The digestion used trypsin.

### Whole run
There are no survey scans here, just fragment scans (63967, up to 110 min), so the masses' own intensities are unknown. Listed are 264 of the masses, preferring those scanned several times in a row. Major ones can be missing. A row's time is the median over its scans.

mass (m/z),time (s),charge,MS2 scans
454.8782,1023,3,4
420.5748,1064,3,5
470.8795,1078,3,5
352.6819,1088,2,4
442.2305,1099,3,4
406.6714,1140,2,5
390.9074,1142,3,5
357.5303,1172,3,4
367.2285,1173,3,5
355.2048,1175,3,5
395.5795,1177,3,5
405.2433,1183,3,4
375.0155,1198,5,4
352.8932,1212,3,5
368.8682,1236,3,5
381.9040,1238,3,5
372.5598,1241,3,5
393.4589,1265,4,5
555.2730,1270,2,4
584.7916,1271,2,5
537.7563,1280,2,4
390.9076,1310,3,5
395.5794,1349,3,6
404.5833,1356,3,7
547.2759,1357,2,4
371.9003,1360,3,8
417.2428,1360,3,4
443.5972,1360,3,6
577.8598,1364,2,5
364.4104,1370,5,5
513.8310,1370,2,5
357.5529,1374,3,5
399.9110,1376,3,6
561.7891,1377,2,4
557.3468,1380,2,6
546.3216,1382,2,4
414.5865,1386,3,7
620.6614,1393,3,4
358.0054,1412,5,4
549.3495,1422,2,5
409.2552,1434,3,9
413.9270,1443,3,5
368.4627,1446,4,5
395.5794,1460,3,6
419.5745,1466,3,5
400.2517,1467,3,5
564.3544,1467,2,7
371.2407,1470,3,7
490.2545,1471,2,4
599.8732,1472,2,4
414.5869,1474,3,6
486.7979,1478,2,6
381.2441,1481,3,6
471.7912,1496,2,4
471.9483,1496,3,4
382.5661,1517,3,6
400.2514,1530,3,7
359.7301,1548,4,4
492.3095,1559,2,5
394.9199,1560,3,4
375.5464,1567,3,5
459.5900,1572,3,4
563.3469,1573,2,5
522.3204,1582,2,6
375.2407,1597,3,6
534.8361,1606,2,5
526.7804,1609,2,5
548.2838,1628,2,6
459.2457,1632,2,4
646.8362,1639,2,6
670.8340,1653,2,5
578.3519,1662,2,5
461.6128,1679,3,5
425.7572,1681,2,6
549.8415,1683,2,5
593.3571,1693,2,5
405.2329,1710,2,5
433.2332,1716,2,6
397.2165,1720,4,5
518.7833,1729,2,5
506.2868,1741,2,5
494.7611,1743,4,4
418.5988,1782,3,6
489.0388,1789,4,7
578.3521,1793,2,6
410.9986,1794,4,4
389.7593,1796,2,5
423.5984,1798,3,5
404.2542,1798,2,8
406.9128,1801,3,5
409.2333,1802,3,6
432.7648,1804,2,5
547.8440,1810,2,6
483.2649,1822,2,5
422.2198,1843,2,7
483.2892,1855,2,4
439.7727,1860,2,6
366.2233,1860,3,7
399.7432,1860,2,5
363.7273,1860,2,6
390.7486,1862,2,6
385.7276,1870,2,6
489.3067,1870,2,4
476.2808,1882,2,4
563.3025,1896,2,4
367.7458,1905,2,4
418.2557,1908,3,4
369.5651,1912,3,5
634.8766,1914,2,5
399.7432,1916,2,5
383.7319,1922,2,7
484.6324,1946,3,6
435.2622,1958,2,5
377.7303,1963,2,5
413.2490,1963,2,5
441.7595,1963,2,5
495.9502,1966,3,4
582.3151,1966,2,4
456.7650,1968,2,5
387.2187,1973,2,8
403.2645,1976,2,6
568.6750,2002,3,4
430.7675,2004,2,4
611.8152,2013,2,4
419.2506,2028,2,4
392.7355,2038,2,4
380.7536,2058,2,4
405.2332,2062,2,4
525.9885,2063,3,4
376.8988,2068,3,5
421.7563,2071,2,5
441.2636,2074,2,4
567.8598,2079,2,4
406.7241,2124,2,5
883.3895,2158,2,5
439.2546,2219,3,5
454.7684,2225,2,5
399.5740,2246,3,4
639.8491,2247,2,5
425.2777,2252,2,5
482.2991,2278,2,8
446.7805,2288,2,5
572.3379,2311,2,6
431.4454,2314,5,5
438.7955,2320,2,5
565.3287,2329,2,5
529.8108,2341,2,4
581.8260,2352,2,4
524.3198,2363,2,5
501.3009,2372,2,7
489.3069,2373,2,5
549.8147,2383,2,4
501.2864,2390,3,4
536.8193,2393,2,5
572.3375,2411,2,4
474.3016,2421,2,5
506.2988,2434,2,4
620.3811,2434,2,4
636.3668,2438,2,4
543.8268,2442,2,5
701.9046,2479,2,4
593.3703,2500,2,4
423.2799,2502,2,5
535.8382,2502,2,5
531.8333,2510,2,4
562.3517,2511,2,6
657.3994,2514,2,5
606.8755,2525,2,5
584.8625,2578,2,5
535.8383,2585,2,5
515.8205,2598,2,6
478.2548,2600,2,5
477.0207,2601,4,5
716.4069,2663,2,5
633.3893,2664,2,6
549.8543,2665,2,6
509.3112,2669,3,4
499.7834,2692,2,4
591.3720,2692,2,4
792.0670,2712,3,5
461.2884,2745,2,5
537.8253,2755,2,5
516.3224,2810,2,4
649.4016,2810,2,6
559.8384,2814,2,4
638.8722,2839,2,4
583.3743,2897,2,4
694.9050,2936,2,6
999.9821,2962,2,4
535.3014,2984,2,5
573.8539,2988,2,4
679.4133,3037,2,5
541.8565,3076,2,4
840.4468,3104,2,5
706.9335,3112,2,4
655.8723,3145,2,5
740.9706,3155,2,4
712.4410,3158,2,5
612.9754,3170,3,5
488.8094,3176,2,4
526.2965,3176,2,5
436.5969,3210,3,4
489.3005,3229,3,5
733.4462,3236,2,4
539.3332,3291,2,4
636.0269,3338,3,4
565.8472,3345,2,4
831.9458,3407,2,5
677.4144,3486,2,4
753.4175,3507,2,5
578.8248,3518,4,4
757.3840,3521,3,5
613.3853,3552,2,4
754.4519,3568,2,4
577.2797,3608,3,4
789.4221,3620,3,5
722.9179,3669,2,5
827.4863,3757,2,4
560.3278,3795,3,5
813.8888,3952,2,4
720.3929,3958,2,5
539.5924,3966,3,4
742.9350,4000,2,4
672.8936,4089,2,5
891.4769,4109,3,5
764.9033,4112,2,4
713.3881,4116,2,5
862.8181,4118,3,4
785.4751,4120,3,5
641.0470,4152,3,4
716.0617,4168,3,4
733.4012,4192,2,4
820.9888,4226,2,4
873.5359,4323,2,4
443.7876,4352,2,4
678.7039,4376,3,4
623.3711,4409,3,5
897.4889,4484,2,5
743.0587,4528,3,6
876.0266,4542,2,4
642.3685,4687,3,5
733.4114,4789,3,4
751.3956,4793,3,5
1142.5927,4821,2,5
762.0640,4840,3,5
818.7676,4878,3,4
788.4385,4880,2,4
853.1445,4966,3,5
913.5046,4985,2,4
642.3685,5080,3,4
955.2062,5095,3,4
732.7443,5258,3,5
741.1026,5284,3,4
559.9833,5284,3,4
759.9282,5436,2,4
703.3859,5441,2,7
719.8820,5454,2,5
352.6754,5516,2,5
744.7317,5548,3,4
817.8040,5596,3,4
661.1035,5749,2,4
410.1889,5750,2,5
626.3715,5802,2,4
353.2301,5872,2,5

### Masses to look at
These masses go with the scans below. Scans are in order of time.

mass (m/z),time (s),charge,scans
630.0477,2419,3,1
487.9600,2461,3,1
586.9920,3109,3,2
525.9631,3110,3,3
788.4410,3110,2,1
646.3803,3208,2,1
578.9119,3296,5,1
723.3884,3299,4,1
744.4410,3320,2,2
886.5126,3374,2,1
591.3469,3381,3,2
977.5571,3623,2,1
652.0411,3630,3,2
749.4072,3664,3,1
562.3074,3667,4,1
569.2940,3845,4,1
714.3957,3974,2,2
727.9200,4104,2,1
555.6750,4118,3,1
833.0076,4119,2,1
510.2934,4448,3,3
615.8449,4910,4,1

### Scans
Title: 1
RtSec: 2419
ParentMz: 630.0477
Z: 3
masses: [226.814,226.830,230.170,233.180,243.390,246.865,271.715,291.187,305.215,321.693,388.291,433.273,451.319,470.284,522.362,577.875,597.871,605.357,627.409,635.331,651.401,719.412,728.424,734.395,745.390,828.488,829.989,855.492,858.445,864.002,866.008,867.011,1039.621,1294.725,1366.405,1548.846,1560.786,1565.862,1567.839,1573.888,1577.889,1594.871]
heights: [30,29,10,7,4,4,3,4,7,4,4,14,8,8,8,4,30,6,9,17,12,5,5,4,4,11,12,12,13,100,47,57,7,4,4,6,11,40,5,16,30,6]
Peak assignments:
* 635.331 = b3+
* 433.273 = b1+
* 651.401 = y3+
* 627.409 = y6++
* 451.319 = y1+
* 522.362 = y2+
* 305.215 = intact tag
* 719.412 = b8++
* 728.424 = y8++
* 734.395 = b4+
* 577.875 = y5++
Possible sequences: {"[+304.2071]-QSDVAK[+304.2071]EAK[+304.2071]": "90%"}

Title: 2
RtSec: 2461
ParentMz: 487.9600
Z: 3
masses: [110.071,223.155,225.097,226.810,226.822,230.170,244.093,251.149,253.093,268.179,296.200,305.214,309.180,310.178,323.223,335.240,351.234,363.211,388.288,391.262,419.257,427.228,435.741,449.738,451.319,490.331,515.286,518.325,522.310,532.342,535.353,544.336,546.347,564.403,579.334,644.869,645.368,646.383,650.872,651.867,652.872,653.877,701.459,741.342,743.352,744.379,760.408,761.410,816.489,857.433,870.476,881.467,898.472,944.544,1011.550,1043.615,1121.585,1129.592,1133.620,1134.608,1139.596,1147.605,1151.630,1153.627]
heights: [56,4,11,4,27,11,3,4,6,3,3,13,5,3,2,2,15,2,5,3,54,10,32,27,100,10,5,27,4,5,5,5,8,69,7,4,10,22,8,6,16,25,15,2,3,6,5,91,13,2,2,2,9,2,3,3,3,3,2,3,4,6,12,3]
Peak assignments:
* 451.319 = y1+
* 761.410 = b4+
* 564.403 = y2+
* 110.071 = immonium H
* 419.257 = b1+
* 518.325 = b2+
* 449.738 = b5++
* 646.383 = b3+
* 701.459 = y3+
* 351.234 = y3++
* 305.214 = intact tag
* 816.489 = y4+
* 225.097 = int DH-CO
* 490.331 = a2+
* 898.472 = b5+
* 253.093 = int DH
* 744.379 = b4-NH3+
* 223.155 = int HL-CO
* 522.310 = y6++
* 251.149 = int HL
* 244.093 = int QD
* 391.262 = a1+
* 1043.615 = y6+
* 1011.550 = b6+
* 870.476 = a5+
* 944.544 = y5+
Possible sequences: {"[+304.2071]-NVQDHLK[+304.2071]": "99%"}

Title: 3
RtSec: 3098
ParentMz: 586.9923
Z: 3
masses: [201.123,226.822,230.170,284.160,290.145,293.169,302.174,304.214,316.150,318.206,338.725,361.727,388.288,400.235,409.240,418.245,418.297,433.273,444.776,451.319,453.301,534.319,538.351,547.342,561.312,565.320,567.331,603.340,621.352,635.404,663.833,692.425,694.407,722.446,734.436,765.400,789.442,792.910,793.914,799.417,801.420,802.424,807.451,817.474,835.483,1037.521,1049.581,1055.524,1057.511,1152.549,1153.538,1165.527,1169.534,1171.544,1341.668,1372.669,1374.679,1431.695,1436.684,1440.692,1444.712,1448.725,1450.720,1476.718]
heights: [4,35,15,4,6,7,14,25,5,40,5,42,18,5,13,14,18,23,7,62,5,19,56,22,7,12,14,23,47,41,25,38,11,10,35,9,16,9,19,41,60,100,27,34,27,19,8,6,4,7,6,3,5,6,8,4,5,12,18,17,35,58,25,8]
Peak assignments:
* 451.319 = y1+
* 361.727 = y3++
* 304.214 = y2++
* 547.342 = b2+
* 1037.521 = b6+
* 418.297 = b1+
* 694.407 = b3+
* 722.446 = y3+
* 1341.668 = y8+
* 1152.549 = b7+
Possible sequences: {"[+304.2071]-LEFNNDN[+0.9840]RK[+304.2071]": "99%"}

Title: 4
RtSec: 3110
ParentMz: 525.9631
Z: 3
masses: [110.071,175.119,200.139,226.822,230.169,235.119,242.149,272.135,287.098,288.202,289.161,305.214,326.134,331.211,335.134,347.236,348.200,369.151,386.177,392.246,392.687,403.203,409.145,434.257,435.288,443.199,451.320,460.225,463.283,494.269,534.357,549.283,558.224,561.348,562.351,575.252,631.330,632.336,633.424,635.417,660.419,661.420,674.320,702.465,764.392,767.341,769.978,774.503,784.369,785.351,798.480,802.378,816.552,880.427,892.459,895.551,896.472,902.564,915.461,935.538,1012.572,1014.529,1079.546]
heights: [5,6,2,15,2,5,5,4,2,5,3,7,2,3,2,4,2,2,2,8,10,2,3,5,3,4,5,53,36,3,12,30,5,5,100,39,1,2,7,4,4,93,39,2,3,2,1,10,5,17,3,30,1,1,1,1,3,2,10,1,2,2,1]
Peak assignments:
* 562.351 = b3+
* 661.420 = b4+
* 460.225 = y4+
* 575.252 = y5+
* 674.320 = y6+
* 463.283 = b2+
* 802.378 = y7+
* 785.351 = y7-NH3+
* 534.357 = a3+
* 915.461 = y8+
* 774.503 = b5+
* 392.687 = y7-H2O++
* 392.246 = b1+
* 305.214 = intact tag
* 633.424 = a4+
* 175.119 = y1+
* 242.149 = int IQ
* 784.369 = y7-H2O+
* 558.224 = y5-NH3+
* 443.199 = y4-NH3+
* 272.135 = y2-NH3+
* 435.288 = a2+
* 289.161 = y2+
* 403.203 = y3+
* 386.177 = y3-NH3+
* 902.564 = b6+
* 1014.529 = y9+
* 287.098 = int DGN
Possible sequences: {"[+304.2071]-SAVVIQVDGNNR": "99%"}

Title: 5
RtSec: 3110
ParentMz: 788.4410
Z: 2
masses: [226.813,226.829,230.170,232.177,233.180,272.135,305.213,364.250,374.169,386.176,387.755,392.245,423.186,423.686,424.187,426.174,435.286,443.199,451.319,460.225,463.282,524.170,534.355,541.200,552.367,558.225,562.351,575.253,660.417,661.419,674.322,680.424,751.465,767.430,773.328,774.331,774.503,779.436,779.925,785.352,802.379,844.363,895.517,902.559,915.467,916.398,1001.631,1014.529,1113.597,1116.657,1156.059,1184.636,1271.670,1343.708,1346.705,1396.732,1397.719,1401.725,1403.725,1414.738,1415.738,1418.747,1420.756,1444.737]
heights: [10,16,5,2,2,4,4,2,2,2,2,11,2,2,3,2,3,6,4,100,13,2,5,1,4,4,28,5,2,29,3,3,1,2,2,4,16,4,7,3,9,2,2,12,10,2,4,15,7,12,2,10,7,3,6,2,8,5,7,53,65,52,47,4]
The same neutral mass as scan 4, at another charge and at about the same time. Shared peaks include that scan's b5+, b6+, y4+, y5+, y6+, y7+, y8+ and y9+.
Peak assignments:
* 460.225 = y4+
* 661.419 = b4+
* 562.351 = b3+
* 774.503 = b5+
* 1014.529 = y9+
* 463.282 = b2+
* 902.559 = b6+
* 1116.657 = b8+
* 392.245 = b1+
* 1184.636 = y11+
* 915.467 = y8+
* 802.379 = y7+
* 779.925 = parent-NH3++
* 1113.597 = y10+
* 443.199 = y4-NH3+
* 575.253 = y5+
* 534.355 = a3+
* 305.213 = intact tag
* 779.436 = parent-H2O++
* 272.135 = y2-NH3+
* 558.225 = y5-NH3+
* 1001.631 = b7+
* 435.286 = a2+
* 674.322 = y6+
* 785.352 = y7-NH3+
* 386.176 = y3-NH3+
* 364.250 = a1+
Possible sequences: {"[+304.2071]-SAVVIQVDGNNR": "99%"}

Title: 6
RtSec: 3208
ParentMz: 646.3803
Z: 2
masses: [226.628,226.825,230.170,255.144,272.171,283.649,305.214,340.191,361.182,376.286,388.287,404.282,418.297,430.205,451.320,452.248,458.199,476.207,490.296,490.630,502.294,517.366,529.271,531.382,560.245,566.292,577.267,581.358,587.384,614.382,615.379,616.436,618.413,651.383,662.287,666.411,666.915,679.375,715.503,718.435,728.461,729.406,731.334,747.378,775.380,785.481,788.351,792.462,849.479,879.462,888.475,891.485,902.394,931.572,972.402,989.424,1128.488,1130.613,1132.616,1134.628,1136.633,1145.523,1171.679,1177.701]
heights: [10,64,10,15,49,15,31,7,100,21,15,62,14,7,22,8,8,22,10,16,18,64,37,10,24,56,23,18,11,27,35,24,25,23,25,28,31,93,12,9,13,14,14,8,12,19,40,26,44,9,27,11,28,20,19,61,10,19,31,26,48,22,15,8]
Peak assignments:
* 361.182 = y3+
* 517.366 = b2+
* 404.282 = b1+
* 305.214 = intact tag
* 888.475 = y8+
* 616.436 = b3+
* 476.207 = y4+
* 376.286 = a1+
* 931.572 = b6+
* 715.503 = b4+
* 458.199 = y4-H2O+
Possible sequences: {"[+304.2071]-VIVVTDGER": "99%"}
Probable second peptide in the scan: [+304.2071]-M[+15.9949]GGLLGVSNGSDQEPR, charge 3, m/z 646.33; its peaks: y2+ 272.171, y4+ 529.271, b3+ 566.292, b4+ 679.375, y6+ 731.334, y7+ 788.351, b5+ 792.462, b6+ 849.479, y8+ 902.394, y9+ 989.424, y11+ 1145.523

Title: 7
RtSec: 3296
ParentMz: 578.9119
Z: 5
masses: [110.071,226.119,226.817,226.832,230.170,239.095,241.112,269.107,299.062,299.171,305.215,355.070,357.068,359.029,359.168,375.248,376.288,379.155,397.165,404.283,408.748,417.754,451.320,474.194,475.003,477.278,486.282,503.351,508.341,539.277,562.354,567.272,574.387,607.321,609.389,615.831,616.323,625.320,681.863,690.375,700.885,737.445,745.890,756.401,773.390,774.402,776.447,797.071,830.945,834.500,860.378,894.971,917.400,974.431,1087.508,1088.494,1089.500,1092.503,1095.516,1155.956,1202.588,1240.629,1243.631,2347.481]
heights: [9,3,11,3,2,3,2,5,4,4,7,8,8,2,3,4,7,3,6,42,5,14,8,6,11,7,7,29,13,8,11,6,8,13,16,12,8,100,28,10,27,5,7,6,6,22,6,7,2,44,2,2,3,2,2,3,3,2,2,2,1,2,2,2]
Peak assignments:
* 625.320 = b9++
* 834.500 = y5+
* 404.283 = b1+
* 503.351 = b2+
* 681.863 = b10++
* 700.885 = y10++
* 774.402 = b12++
* 609.389 = y3+
* 417.754 = y5++
* 508.341 = y2+
* 607.321 = y8-NH3++
* 615.831 = y8++
* 110.071 = immonium H
* 451.320 = y1+
* 574.387 = b3+
* 745.890 = b11++
* 477.278 = y6-H2O++
* 305.215 = intact tag
* 376.288 = a1+
* 486.282 = y6++
* 756.401 = y11-NH3++
* 397.165 = int QMH
* 776.447 = b5+
* 474.194 = int SDDR
* 269.107 = int MH
* 408.748 = y5-H2O++
* 737.445 = y4+
* 299.171 = int IQG
* 226.119 = int PQ
* 359.168 = int DRS
* 830.945 = b13++
* 241.112 = int MH-CO
* 894.971 = b14++
Possible sequences: {"[+304.2071]-VVASDDRSDIQGLQMHPQTGK[+304.2071]": "99%"}

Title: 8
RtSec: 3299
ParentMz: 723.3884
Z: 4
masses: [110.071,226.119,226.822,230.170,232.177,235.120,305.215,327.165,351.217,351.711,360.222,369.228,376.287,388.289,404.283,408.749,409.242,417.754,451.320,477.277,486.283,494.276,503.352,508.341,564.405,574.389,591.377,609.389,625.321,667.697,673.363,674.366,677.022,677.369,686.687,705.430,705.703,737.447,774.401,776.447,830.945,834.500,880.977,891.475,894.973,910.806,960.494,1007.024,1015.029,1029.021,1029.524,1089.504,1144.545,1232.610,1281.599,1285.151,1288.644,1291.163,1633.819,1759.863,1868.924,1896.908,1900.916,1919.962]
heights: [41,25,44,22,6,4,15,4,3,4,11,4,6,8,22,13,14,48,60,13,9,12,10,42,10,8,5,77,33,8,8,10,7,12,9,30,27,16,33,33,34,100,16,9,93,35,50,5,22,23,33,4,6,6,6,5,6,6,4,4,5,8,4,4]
Same neutral mass as scan 7, in a different charge state and at about the same time. The peaks in common include scan 7's b14++, y1+, y2+, y3+, y4+, y5+, y5++ and y6++.
Peak assignments:
* 834.500 = y5+
* 894.973 = b14++
* 609.389 = y3+
* 451.320 = y1+
* 960.494 = b15++
* 417.754 = y5++
* 508.341 = y2+
* 110.071 = immonium H
* 830.945 = b13++
* 625.321 = b9++
* 1029.524 = b16++ isotope
* 774.401 = b12++
* 776.447 = b5+
* 705.703 = y16+++
* 226.119 = int PQ
* 1029.021 = b16++
* 404.283 = b1+
* 737.447 = y4+
* 305.215 = intact tag
* 409.242 = y5-NH3++
* 408.749 = y5-H2O++
* 477.277 = y6-H2O++
* 360.222 = y4-H2O++
* 503.352 = b2+
* 891.475 = b6+
* 486.283 = y6++
* 574.389 = b3+
* 376.287 = a1+
* 1232.610 = b9-NH3+
* 591.377 = y3-H2O+
* 327.165 = int PQT
* 369.228 = y4++
* 235.120 = int HP
Possible sequences: {"[+304.2071]-VVASDDRSDIQGLQMHPQTGK[+304.2071]": "99%"}

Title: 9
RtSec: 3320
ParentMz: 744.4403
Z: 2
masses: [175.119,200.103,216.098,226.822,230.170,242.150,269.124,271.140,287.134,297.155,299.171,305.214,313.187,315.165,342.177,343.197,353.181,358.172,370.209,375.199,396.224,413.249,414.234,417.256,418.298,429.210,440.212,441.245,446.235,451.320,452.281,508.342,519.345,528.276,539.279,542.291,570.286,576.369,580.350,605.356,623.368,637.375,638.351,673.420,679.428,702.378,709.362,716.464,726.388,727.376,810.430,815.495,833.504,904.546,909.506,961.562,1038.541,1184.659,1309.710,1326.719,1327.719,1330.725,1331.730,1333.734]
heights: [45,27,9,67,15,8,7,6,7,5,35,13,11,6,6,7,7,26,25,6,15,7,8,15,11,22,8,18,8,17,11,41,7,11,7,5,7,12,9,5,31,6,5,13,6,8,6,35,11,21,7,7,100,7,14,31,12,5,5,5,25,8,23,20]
Peak assignments:
* 833.504 = y5+
* 508.342 = y2+
* 961.562 = y7+
* 623.368 = y3+
* 451.320 = y1+
* 396.224 = b4-H2O+
* 305.214 = intact tag
* 313.187 = b3+
* 414.234 = b4+
* 242.150 = int LGA
* 904.546 = y6+
* 815.495 = y5-H2O+
* 343.197 = int TLGA
* 315.165 = int VNT
* 638.351 = b7-NH3+
* 297.155 = int VNT-H2O
* 605.356 = y3-H2O+
Possible sequences: {"VVNTLGAPIDGK[+304.2071]": "99%"}

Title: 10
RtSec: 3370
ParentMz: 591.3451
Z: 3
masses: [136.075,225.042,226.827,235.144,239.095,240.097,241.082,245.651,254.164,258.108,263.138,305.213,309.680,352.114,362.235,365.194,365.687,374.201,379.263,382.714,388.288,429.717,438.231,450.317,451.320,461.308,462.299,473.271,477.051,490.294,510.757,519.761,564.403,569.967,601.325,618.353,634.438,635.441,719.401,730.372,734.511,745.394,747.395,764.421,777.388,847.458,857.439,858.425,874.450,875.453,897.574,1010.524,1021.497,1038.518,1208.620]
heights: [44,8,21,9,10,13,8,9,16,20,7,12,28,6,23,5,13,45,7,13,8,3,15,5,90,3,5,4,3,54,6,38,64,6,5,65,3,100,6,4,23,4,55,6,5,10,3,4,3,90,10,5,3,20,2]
Peak assignments:
* 635.441 = y3+
* 451.320 = y1+
* 875.453 = b5+
* 618.353 = b3+
* 564.403 = y2+
* 747.395 = b4+
* 490.294 = b2+
* 136.075 = immonium Y
* 734.511 = y4+
* 362.235 = b1+
* 1038.518 = b6+
* 258.108 = int QE
* 240.097 = int QE-H2O
* 305.213 = intact tag
* 897.574 = y5+
* 847.458 = a5+
* 235.144 = int YV-CO
* 263.138 = int YV
* 719.401 = a4+
* 601.325 = b3-NH3+
* 462.299 = a2+
* 1010.524 = a6+
* 473.271 = b2-NH3+
* 730.372 = b4-NH3+
* 858.425 = b5-NH3+
* 1021.497 = b6-NH3+
* 857.439 = b5-H2O+
* 1208.620 = b8+
Possible sequences: {"[+304.2071]-GQQEQYVALK[+304.2071]": "99%"}

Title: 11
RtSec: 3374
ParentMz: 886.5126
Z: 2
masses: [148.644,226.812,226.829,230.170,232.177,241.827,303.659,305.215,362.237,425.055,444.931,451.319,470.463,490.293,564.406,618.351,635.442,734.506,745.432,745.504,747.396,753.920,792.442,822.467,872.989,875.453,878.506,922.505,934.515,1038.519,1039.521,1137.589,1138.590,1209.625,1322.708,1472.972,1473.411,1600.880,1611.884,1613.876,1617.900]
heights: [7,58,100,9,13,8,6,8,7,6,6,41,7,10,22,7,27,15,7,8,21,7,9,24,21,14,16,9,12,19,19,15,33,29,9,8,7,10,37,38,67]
Same neutral mass as scan 10, at another charge and at about the same time. Recurring here: scan 10's b3+, b4+, b5+, b6+, y1+, y2+, y3+ and y4+.
Peak assignments:
* 451.319 = y1+
* 635.442 = y3+
* 564.406 = y2+
* 747.396 = b4+
* 1039.521 = b6+ isotope
* 1038.519 = b6+
* 1137.589 = b7+
* 734.506 = y4+
* 875.453 = b5+
* 490.293 = b2+
* 305.215 = intact tag
* 618.351 = b3+
* 362.237 = b1+
Possible sequences: {"[+304.2071]-GQQEQYVALK[+304.2071]": "99%"}

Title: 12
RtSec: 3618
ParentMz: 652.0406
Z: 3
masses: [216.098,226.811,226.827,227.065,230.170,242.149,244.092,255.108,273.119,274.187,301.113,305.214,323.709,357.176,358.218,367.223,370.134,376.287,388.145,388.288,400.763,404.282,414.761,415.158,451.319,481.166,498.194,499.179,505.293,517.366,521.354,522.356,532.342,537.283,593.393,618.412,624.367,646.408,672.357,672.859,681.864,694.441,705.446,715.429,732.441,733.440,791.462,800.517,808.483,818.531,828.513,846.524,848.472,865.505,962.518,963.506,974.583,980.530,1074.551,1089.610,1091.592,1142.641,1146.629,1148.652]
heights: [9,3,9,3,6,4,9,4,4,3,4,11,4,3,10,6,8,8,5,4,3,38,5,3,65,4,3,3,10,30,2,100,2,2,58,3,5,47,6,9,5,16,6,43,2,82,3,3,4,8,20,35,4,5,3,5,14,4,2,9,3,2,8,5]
Peak assignments:
* 522.356 = y2+
* 733.440 = b4+
* 451.319 = y1+
* 593.393 = y3+
* 646.408 = b3+
* 715.429 = b4-H2O+
* 404.282 = b1+
* 846.524 = b5+
* 517.366 = b2+
* 828.513 = b5-H2O+
* 694.441 = y4+
* 974.583 = b6+
* 305.214 = intact tag
* 1089.610 = b7+
* 244.092 = int QD
* 216.098 = int NT
* 376.287 = a1+
* 818.531 = a5+
* 1146.629 = b8+
* 705.446 = a4+
* 963.506 = y7-NH3+
* 388.145 = int DGNT
* 865.505 = y6+
* 255.108 = int GNT-H2O
* 980.530 = y7+
* 808.483 = y5+
* 848.472 = y6-NH3+
* 301.113 = int QDG
* 242.149 = int IQ
* 273.119 = int GNT
* 618.412 = a3+
* 357.176 = int IQD
* 791.462 = y5-NH3+
* 962.518 = y7-H2O+
* 415.158 = int QDGN
Possible sequences: {"[+304.2071]-VIESIQDGNTAAK[+304.2071]": "99%"}

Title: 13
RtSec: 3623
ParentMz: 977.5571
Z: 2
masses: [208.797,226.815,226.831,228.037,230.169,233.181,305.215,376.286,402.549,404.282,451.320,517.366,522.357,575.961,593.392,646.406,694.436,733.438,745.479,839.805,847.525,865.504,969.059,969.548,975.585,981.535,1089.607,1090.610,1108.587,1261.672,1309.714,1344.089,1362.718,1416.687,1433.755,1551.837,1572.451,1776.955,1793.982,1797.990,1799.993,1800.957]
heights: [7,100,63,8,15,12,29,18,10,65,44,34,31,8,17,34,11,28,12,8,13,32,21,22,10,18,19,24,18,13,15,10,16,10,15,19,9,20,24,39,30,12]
Same neutral mass as scan 12, in a different charge state and at about the same time. Shared peaks include scan 12's b3+, b4+, b7+, y1+, y2+, y3+, y4+ and y6+.
Peak assignments:
* 404.282 = b1+
* 451.320 = y1+
* 517.366 = b2+
* 646.406 = b3+
* 865.504 = y6+
* 522.357 = y2+
* 305.215 = intact tag
* 733.438 = b4+
* 1090.610 = b7+ isotope
* 1089.607 = b7+
* 1108.587 = y8+
* 376.286 = a1+
* 593.392 = y3+
* 694.436 = y4+
Possible sequences: {"[+304.2071]-VIESIQDGNTAAK[+304.2071]": "99%"}

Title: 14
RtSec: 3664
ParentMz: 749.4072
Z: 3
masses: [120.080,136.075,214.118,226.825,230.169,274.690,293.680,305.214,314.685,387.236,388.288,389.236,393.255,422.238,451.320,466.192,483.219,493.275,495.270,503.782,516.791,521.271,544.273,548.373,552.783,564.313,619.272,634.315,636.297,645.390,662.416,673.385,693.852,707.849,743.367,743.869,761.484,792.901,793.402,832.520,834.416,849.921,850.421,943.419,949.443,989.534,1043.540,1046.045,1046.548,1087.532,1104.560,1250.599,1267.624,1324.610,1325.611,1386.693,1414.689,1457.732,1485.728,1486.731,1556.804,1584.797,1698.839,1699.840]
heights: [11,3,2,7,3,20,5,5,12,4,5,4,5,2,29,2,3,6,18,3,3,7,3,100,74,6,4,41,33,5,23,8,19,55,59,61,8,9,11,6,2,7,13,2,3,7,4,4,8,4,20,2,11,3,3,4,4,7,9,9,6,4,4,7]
Peak assignments:
* 548.373 = y2+
* 552.783 = b7++
* 743.869 = b10++ isotope
* 743.367 = b10++
* 707.849 = b9++
* 634.315 = b8++
* 451.320 = y1+
* 662.416 = y3+
* 1104.560 = b7+
* 274.690 = y2++
* 495.270 = b6++
* 850.421 = b12++ isotope
* 120.080 = immonium F
* 793.402 = b11++ isotope
* 1267.624 = b8+
* 1486.731 = b10+ isotope
* 1485.728 = b10+
* 792.901 = b11++
* 761.484 = y4+
* 849.921 = b12++
* 1699.840 = b12+ isotope
* 1457.732 = a10+
* 989.534 = b6+
* 832.520 = y5+
* 1556.804 = a11+
* 305.214 = intact tag
* 645.390 = y3-NH3+
* 1698.839 = b12+
* 1414.689 = b9+
* 1584.797 = b11+
* 1386.693 = a9+
* 1087.532 = b7-NH3+
* 136.075 = immonium Y
* 544.273 = b7-NH3++
* 1250.599 = b8-NH3+
* 214.118 = int VN
Possible sequences: {"[+304.2071]-RLENGDDYFAVNPK[+304.2071]": "99%"}

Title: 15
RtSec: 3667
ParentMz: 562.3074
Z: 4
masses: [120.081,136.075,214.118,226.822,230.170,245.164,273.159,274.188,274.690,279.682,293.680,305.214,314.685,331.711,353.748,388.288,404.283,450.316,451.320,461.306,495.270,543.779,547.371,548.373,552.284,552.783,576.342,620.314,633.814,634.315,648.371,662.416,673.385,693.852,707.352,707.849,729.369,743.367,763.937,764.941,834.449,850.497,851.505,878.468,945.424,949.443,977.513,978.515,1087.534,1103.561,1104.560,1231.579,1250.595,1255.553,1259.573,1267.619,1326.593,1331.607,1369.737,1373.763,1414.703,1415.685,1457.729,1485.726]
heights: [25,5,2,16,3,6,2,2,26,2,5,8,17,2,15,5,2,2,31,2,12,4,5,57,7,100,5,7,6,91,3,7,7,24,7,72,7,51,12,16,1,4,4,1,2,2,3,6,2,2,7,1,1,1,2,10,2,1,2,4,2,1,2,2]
Same neutral mass as scan 14, at another charge and at about the same time. Recurring here: scan 14's b9+, b9++, b10+, b10++, y1+, y2+, y2++ and y3+.
Peak assignments:
* 552.783 = b7++
* 634.315 = b8++
* 707.849 = b9++
* 548.373 = y2+
* 743.367 = b10++
* 451.320 = y1+
* 274.690 = y2++
* 120.081 = immonium F
* 495.270 = b6++
* 1267.619 = b8+
* 305.214 = intact tag
* 1104.560 = b7+
* 662.416 = y3+
* 136.075 = immonium Y
* 543.779 = b7-H2O++
* 331.711 = y3++
* 214.118 = int VN
* 1485.726 = b10+
* 1457.729 = a10+
* 1414.703 = b9+
* 1087.534 = b7-NH3+
* 1250.595 = b8-NH3+
Possible sequences: {"[+304.2071]-RLENGDDYFAVNPK[+304.2071]": "99%"}

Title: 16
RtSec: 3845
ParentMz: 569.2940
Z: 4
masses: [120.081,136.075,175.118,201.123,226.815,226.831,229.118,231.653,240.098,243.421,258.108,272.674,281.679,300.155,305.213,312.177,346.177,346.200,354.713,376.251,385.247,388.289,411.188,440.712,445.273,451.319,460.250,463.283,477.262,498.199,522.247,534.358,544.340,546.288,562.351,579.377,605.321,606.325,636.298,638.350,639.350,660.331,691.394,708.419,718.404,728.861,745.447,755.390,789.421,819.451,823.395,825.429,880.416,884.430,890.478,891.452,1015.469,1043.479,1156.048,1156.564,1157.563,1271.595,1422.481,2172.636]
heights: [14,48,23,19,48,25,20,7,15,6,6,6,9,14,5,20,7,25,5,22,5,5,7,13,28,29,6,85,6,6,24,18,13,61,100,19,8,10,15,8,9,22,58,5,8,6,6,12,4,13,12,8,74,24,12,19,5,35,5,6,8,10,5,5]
Peak assignments:
* 562.351 = b3+
* 463.283 = b2+
* 880.416 = y7+
* 546.288 = y4+
* 691.394 = b4+
* 136.075 = immonium Y
* 1043.479 = y8+
* 445.273 = b2-H2O+
* 522.247 = y8++
* 175.118 = y1+
* 660.331 = y5+
* 376.251 = b1+
* 312.177 = y2+
* 229.118 = int VE
* 201.123 = int VE-CO
* 534.358 = a3+
* 240.098 = int EQ-H2O
* 636.298 = y10++
* 300.155 = int AID
* 440.712 = y7++
* 544.340 = b3-H2O+
* 819.451 = b5+
* 823.395 = y6+
* 1271.595 = y10+
* 1157.563 = y9+ isotope
* 1156.564 = y9+
* 498.199 = int YGYN
* 258.108 = int EQ
* 305.213 = intact tag
Possible sequences: {"[+304.2071]-ASVEQAIDLYGYNPHHR": "99%"}

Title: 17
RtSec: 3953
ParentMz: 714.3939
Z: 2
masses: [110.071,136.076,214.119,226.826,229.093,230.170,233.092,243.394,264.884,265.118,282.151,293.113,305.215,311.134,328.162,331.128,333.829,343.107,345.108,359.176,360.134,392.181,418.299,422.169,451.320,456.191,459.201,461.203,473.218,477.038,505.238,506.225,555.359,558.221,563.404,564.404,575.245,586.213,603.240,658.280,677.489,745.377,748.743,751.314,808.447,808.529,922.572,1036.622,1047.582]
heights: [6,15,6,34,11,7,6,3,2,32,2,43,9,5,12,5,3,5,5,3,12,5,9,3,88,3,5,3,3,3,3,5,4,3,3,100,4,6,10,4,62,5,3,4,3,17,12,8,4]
Peak assignments:
* 564.404 = y2+
* 451.320 = y1+
* 677.489 = y3+
* 293.113 = b2+
* 265.118 = a2+
* 808.529 = y4+
* 136.076 = immonium Y
* 360.134 = int NNM
* 328.162 = int VNN
* 922.572 = y5+
* 229.093 = int NN
* 603.240 = b5-NH3+
* 305.215 = intact tag
* 1036.622 = y6+
* 214.119 = int VN
* 392.181 = b3+
* 506.225 = b4+
* 459.201 = int VNNM
* 751.314 = b6+
* 473.218 = int NNML
* 359.176 = int NML
Possible sequences: {"YEVNNMLLK[+304.2071]": "90%"}

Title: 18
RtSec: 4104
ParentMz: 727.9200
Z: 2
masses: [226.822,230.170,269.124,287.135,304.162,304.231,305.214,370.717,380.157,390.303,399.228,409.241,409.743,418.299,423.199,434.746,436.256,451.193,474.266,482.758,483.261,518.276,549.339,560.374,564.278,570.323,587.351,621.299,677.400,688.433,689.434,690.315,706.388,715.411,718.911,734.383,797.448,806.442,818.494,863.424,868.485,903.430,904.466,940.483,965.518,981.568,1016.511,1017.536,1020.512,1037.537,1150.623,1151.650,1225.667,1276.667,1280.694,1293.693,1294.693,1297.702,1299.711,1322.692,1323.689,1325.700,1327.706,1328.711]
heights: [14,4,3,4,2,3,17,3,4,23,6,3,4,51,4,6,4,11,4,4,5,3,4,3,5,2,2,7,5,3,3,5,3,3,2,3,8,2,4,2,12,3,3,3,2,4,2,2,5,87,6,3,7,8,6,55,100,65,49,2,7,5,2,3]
Peak assignments:
* 1037.537 = y11+
* 418.299 = b1+
* 390.303 = a1+
* 305.214 = intact tag
* 868.485 = b7+
* 451.193 = int PN[-17.0265]GAGA
* 797.448 = b6+
* 1020.512 = y11-NH3+
* 287.135 = y2-NH3+
* 981.568 = b8+
* 474.266 = y4+
* 380.157 = int PN[-17.0265]GAG
* 940.483 = y10+
* 715.411 = y7+
* 587.351 = y5+
* 718.911 = parent-H2O++
* 304.162 = y2+
* 570.323 = y5-NH3+
Possible sequences: {"[+304.2071]-LPN[-17.0265]GAGALGIER": "70%"}

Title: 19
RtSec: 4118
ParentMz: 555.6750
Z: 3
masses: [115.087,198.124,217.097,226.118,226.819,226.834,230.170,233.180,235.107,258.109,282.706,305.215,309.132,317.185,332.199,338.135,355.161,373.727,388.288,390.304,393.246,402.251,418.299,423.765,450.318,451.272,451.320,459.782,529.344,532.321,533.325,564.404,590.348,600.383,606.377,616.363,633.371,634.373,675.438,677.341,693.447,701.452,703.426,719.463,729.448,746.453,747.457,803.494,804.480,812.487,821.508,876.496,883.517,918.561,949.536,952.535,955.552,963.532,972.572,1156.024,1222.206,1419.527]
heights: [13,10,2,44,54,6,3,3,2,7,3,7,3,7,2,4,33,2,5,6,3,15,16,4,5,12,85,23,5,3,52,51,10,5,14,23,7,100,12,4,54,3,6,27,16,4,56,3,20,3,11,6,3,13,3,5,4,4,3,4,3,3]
Peak assignments:
* 634.373 = b3+
* 451.320 = y1+
* 747.457 = b4+
* 693.447 = y3+
* 533.325 = b2+
* 564.404 = y2+
* 226.118 = int PQ
* 355.161 = int PQE
* 719.463 = a4+
* 459.782 = y5++
* 616.363 = b3-H2O+
* 804.480 = y4-NH3+
* 729.448 = b4-H2O+
* 418.299 = b1+
* 402.251 = y4-H2O++
* 606.377 = a3+
* 918.561 = y5+
* 451.272 = y5-NH3++
* 675.438 = y3-H2O+
* 821.508 = y4+
* 198.124 = int PQ-CO
* 305.215 = intact tag
* 258.109 = int QE
* 390.304 = a1+
* 972.572 = b6+
* 282.706 = y2++
* 803.494 = y4-H2O+
Possible sequences: {"[+304.2071]-IDTIPQEIK[+304.2071]": "99%"}

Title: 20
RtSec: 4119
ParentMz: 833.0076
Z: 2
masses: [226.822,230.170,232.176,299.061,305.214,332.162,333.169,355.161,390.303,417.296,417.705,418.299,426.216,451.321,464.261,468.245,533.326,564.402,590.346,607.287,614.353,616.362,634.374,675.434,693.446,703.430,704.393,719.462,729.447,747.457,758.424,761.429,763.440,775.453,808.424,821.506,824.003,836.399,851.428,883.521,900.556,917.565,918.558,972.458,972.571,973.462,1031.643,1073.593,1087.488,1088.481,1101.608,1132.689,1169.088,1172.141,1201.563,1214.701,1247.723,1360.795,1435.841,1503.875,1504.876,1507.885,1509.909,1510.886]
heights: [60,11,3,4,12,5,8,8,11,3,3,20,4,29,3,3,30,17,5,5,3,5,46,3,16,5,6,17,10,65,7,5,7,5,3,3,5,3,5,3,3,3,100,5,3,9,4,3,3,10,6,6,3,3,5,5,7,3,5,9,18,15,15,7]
The same neutral mass as scan 19, at another charge and at about the same time. Shared peaks include scan 19's b3+, b4+, b6+, y1+, y2+, y3+, y4+ and y5+.
Peak assignments:
* 918.558 = y5+
* 747.457 = b4+
* 634.374 = b3+
* 533.326 = b2+
* 451.321 = y1+
* 418.299 = b1+
* 564.402 = y2+
* 719.462 = a4+
* 693.446 = y3+
* 305.214 = intact tag
* 390.303 = a1+
* 729.447 = b4-H2O+
* 355.161 = int PQE
* 1247.723 = y8+
* 1132.689 = y7+
* 1101.608 = b7+
* 1214.701 = b8+
* 824.003 = parent-H2O++
* 616.362 = b3-H2O+
* 1031.643 = y6+
* 900.556 = y5-H2O+
* 972.571 = b6+
* 675.434 = y3-H2O+
* 821.506 = y4+
* 468.245 = int IPQE
Possible sequences: {"[+304.2071]-IDTIPQEIK[+304.2071]": "99%"}

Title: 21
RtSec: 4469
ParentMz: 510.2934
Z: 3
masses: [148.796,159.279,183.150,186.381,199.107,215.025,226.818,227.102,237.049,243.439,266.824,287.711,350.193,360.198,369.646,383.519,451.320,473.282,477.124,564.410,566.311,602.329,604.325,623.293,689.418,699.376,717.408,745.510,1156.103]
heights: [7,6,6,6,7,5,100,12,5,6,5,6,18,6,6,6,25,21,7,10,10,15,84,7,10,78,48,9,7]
Peak assignments: no assignments
Possible sequences: none found

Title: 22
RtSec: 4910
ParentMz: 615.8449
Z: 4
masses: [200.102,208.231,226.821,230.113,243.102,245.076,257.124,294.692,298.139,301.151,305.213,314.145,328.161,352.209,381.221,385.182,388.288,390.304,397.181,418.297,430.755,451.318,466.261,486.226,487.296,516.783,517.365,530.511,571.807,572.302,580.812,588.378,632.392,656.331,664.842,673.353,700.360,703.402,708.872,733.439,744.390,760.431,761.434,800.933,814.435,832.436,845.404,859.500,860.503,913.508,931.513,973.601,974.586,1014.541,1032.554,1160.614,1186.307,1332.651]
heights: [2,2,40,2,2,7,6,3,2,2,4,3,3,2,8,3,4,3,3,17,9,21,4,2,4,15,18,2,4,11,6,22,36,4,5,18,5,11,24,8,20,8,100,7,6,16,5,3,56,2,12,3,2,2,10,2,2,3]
Peak assignments:
* 761.434 = b4+
* 860.503 = b5+
* 632.392 = b3+
* 708.872 = y10++
* 588.378 = y2+
* 451.318 = y1+
* 744.390 = y11++
* 673.353 = y9++
* 517.365 = b2+
* 418.297 = b1+
* 516.783 = y6++
* 931.513 = y5+
* 703.402 = y3+
* 572.302 = y7-NH3++
* 1032.554 = y6+
* 733.439 = a4+
* 800.933 = y12++
* 245.076 = int DE
* 257.124 = int AAN
* 814.435 = y4-H2O+
* 580.812 = y7++
* 664.842 = y9-NH3++
* 700.360 = y10-NH3++
* 571.807 = y7-H2O++
* 466.261 = y5++
* 305.213 = intact tag
* 314.145 = int NAQ
* 390.304 = a1+
* 328.161 = int AANA
* 385.182 = int ANAQ
* 294.692 = y2++
* 301.151 = int AQT
* 352.209 = y3++
* 230.113 = int QT
* 913.508 = y5-H2O+
* 1160.614 = y7+
* 200.102 = int AQ
Possible sequences: {"[+304.2071]-LVDEVLAANAQTVEDHK[+304.2071]": "99%"}

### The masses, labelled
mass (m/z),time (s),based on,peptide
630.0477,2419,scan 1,[+304.2071]-QSDVAK[+304.2071]EAK[+304.2071]
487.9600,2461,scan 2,[+304.2071]-NVQDHLK[+304.2071]
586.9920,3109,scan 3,[+304.2071]-LEFNNDN[+0.9840]RK[+304.2071]
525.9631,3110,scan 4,[+304.2071]-SAVVIQVDGNNR
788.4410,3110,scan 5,[+304.2071]-SAVVIQVDGNNR
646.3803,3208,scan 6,[+304.2071]-VIVVTDGER
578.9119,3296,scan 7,[+304.2071]-VVASDDRSDIQGLQMHPQTGK[+304.2071]
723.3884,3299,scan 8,[+304.2071]-VVASDDRSDIQGLQMHPQTGK[+304.2071]
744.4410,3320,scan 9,VVNTLGAPIDGK[+304.2071]
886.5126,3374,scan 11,[+304.2071]-GQQEQYVALK[+304.2071]
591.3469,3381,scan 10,[+304.2071]-GQQEQYVALK[+304.2071]
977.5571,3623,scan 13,[+304.2071]-VIESIQDGNTAAK[+304.2071]
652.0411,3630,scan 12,[+304.2071]-VIESIQDGNTAAK[+304.2071]
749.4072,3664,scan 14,[+304.2071]-RLENGDDYFAVNPK[+304.2071]
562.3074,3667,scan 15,[+304.2071]-RLENGDDYFAVNPK[+304.2071]
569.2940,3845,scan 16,[+304.2071]-ASVEQAIDLYGYNPHHR
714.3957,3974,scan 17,YEVNNMLLK[+304.2071]
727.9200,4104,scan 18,[+304.2071]-LPN[-17.0265]GAGALGIER (uncertain)
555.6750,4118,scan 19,[+304.2071]-IDTIPQEIK[+304.2071]
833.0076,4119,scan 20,[+304.2071]-IDTIPQEIK[+304.2071]
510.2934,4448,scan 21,no label
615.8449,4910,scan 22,[+304.2071]-LVDEVLAANAQTVEDHK[+304.2071]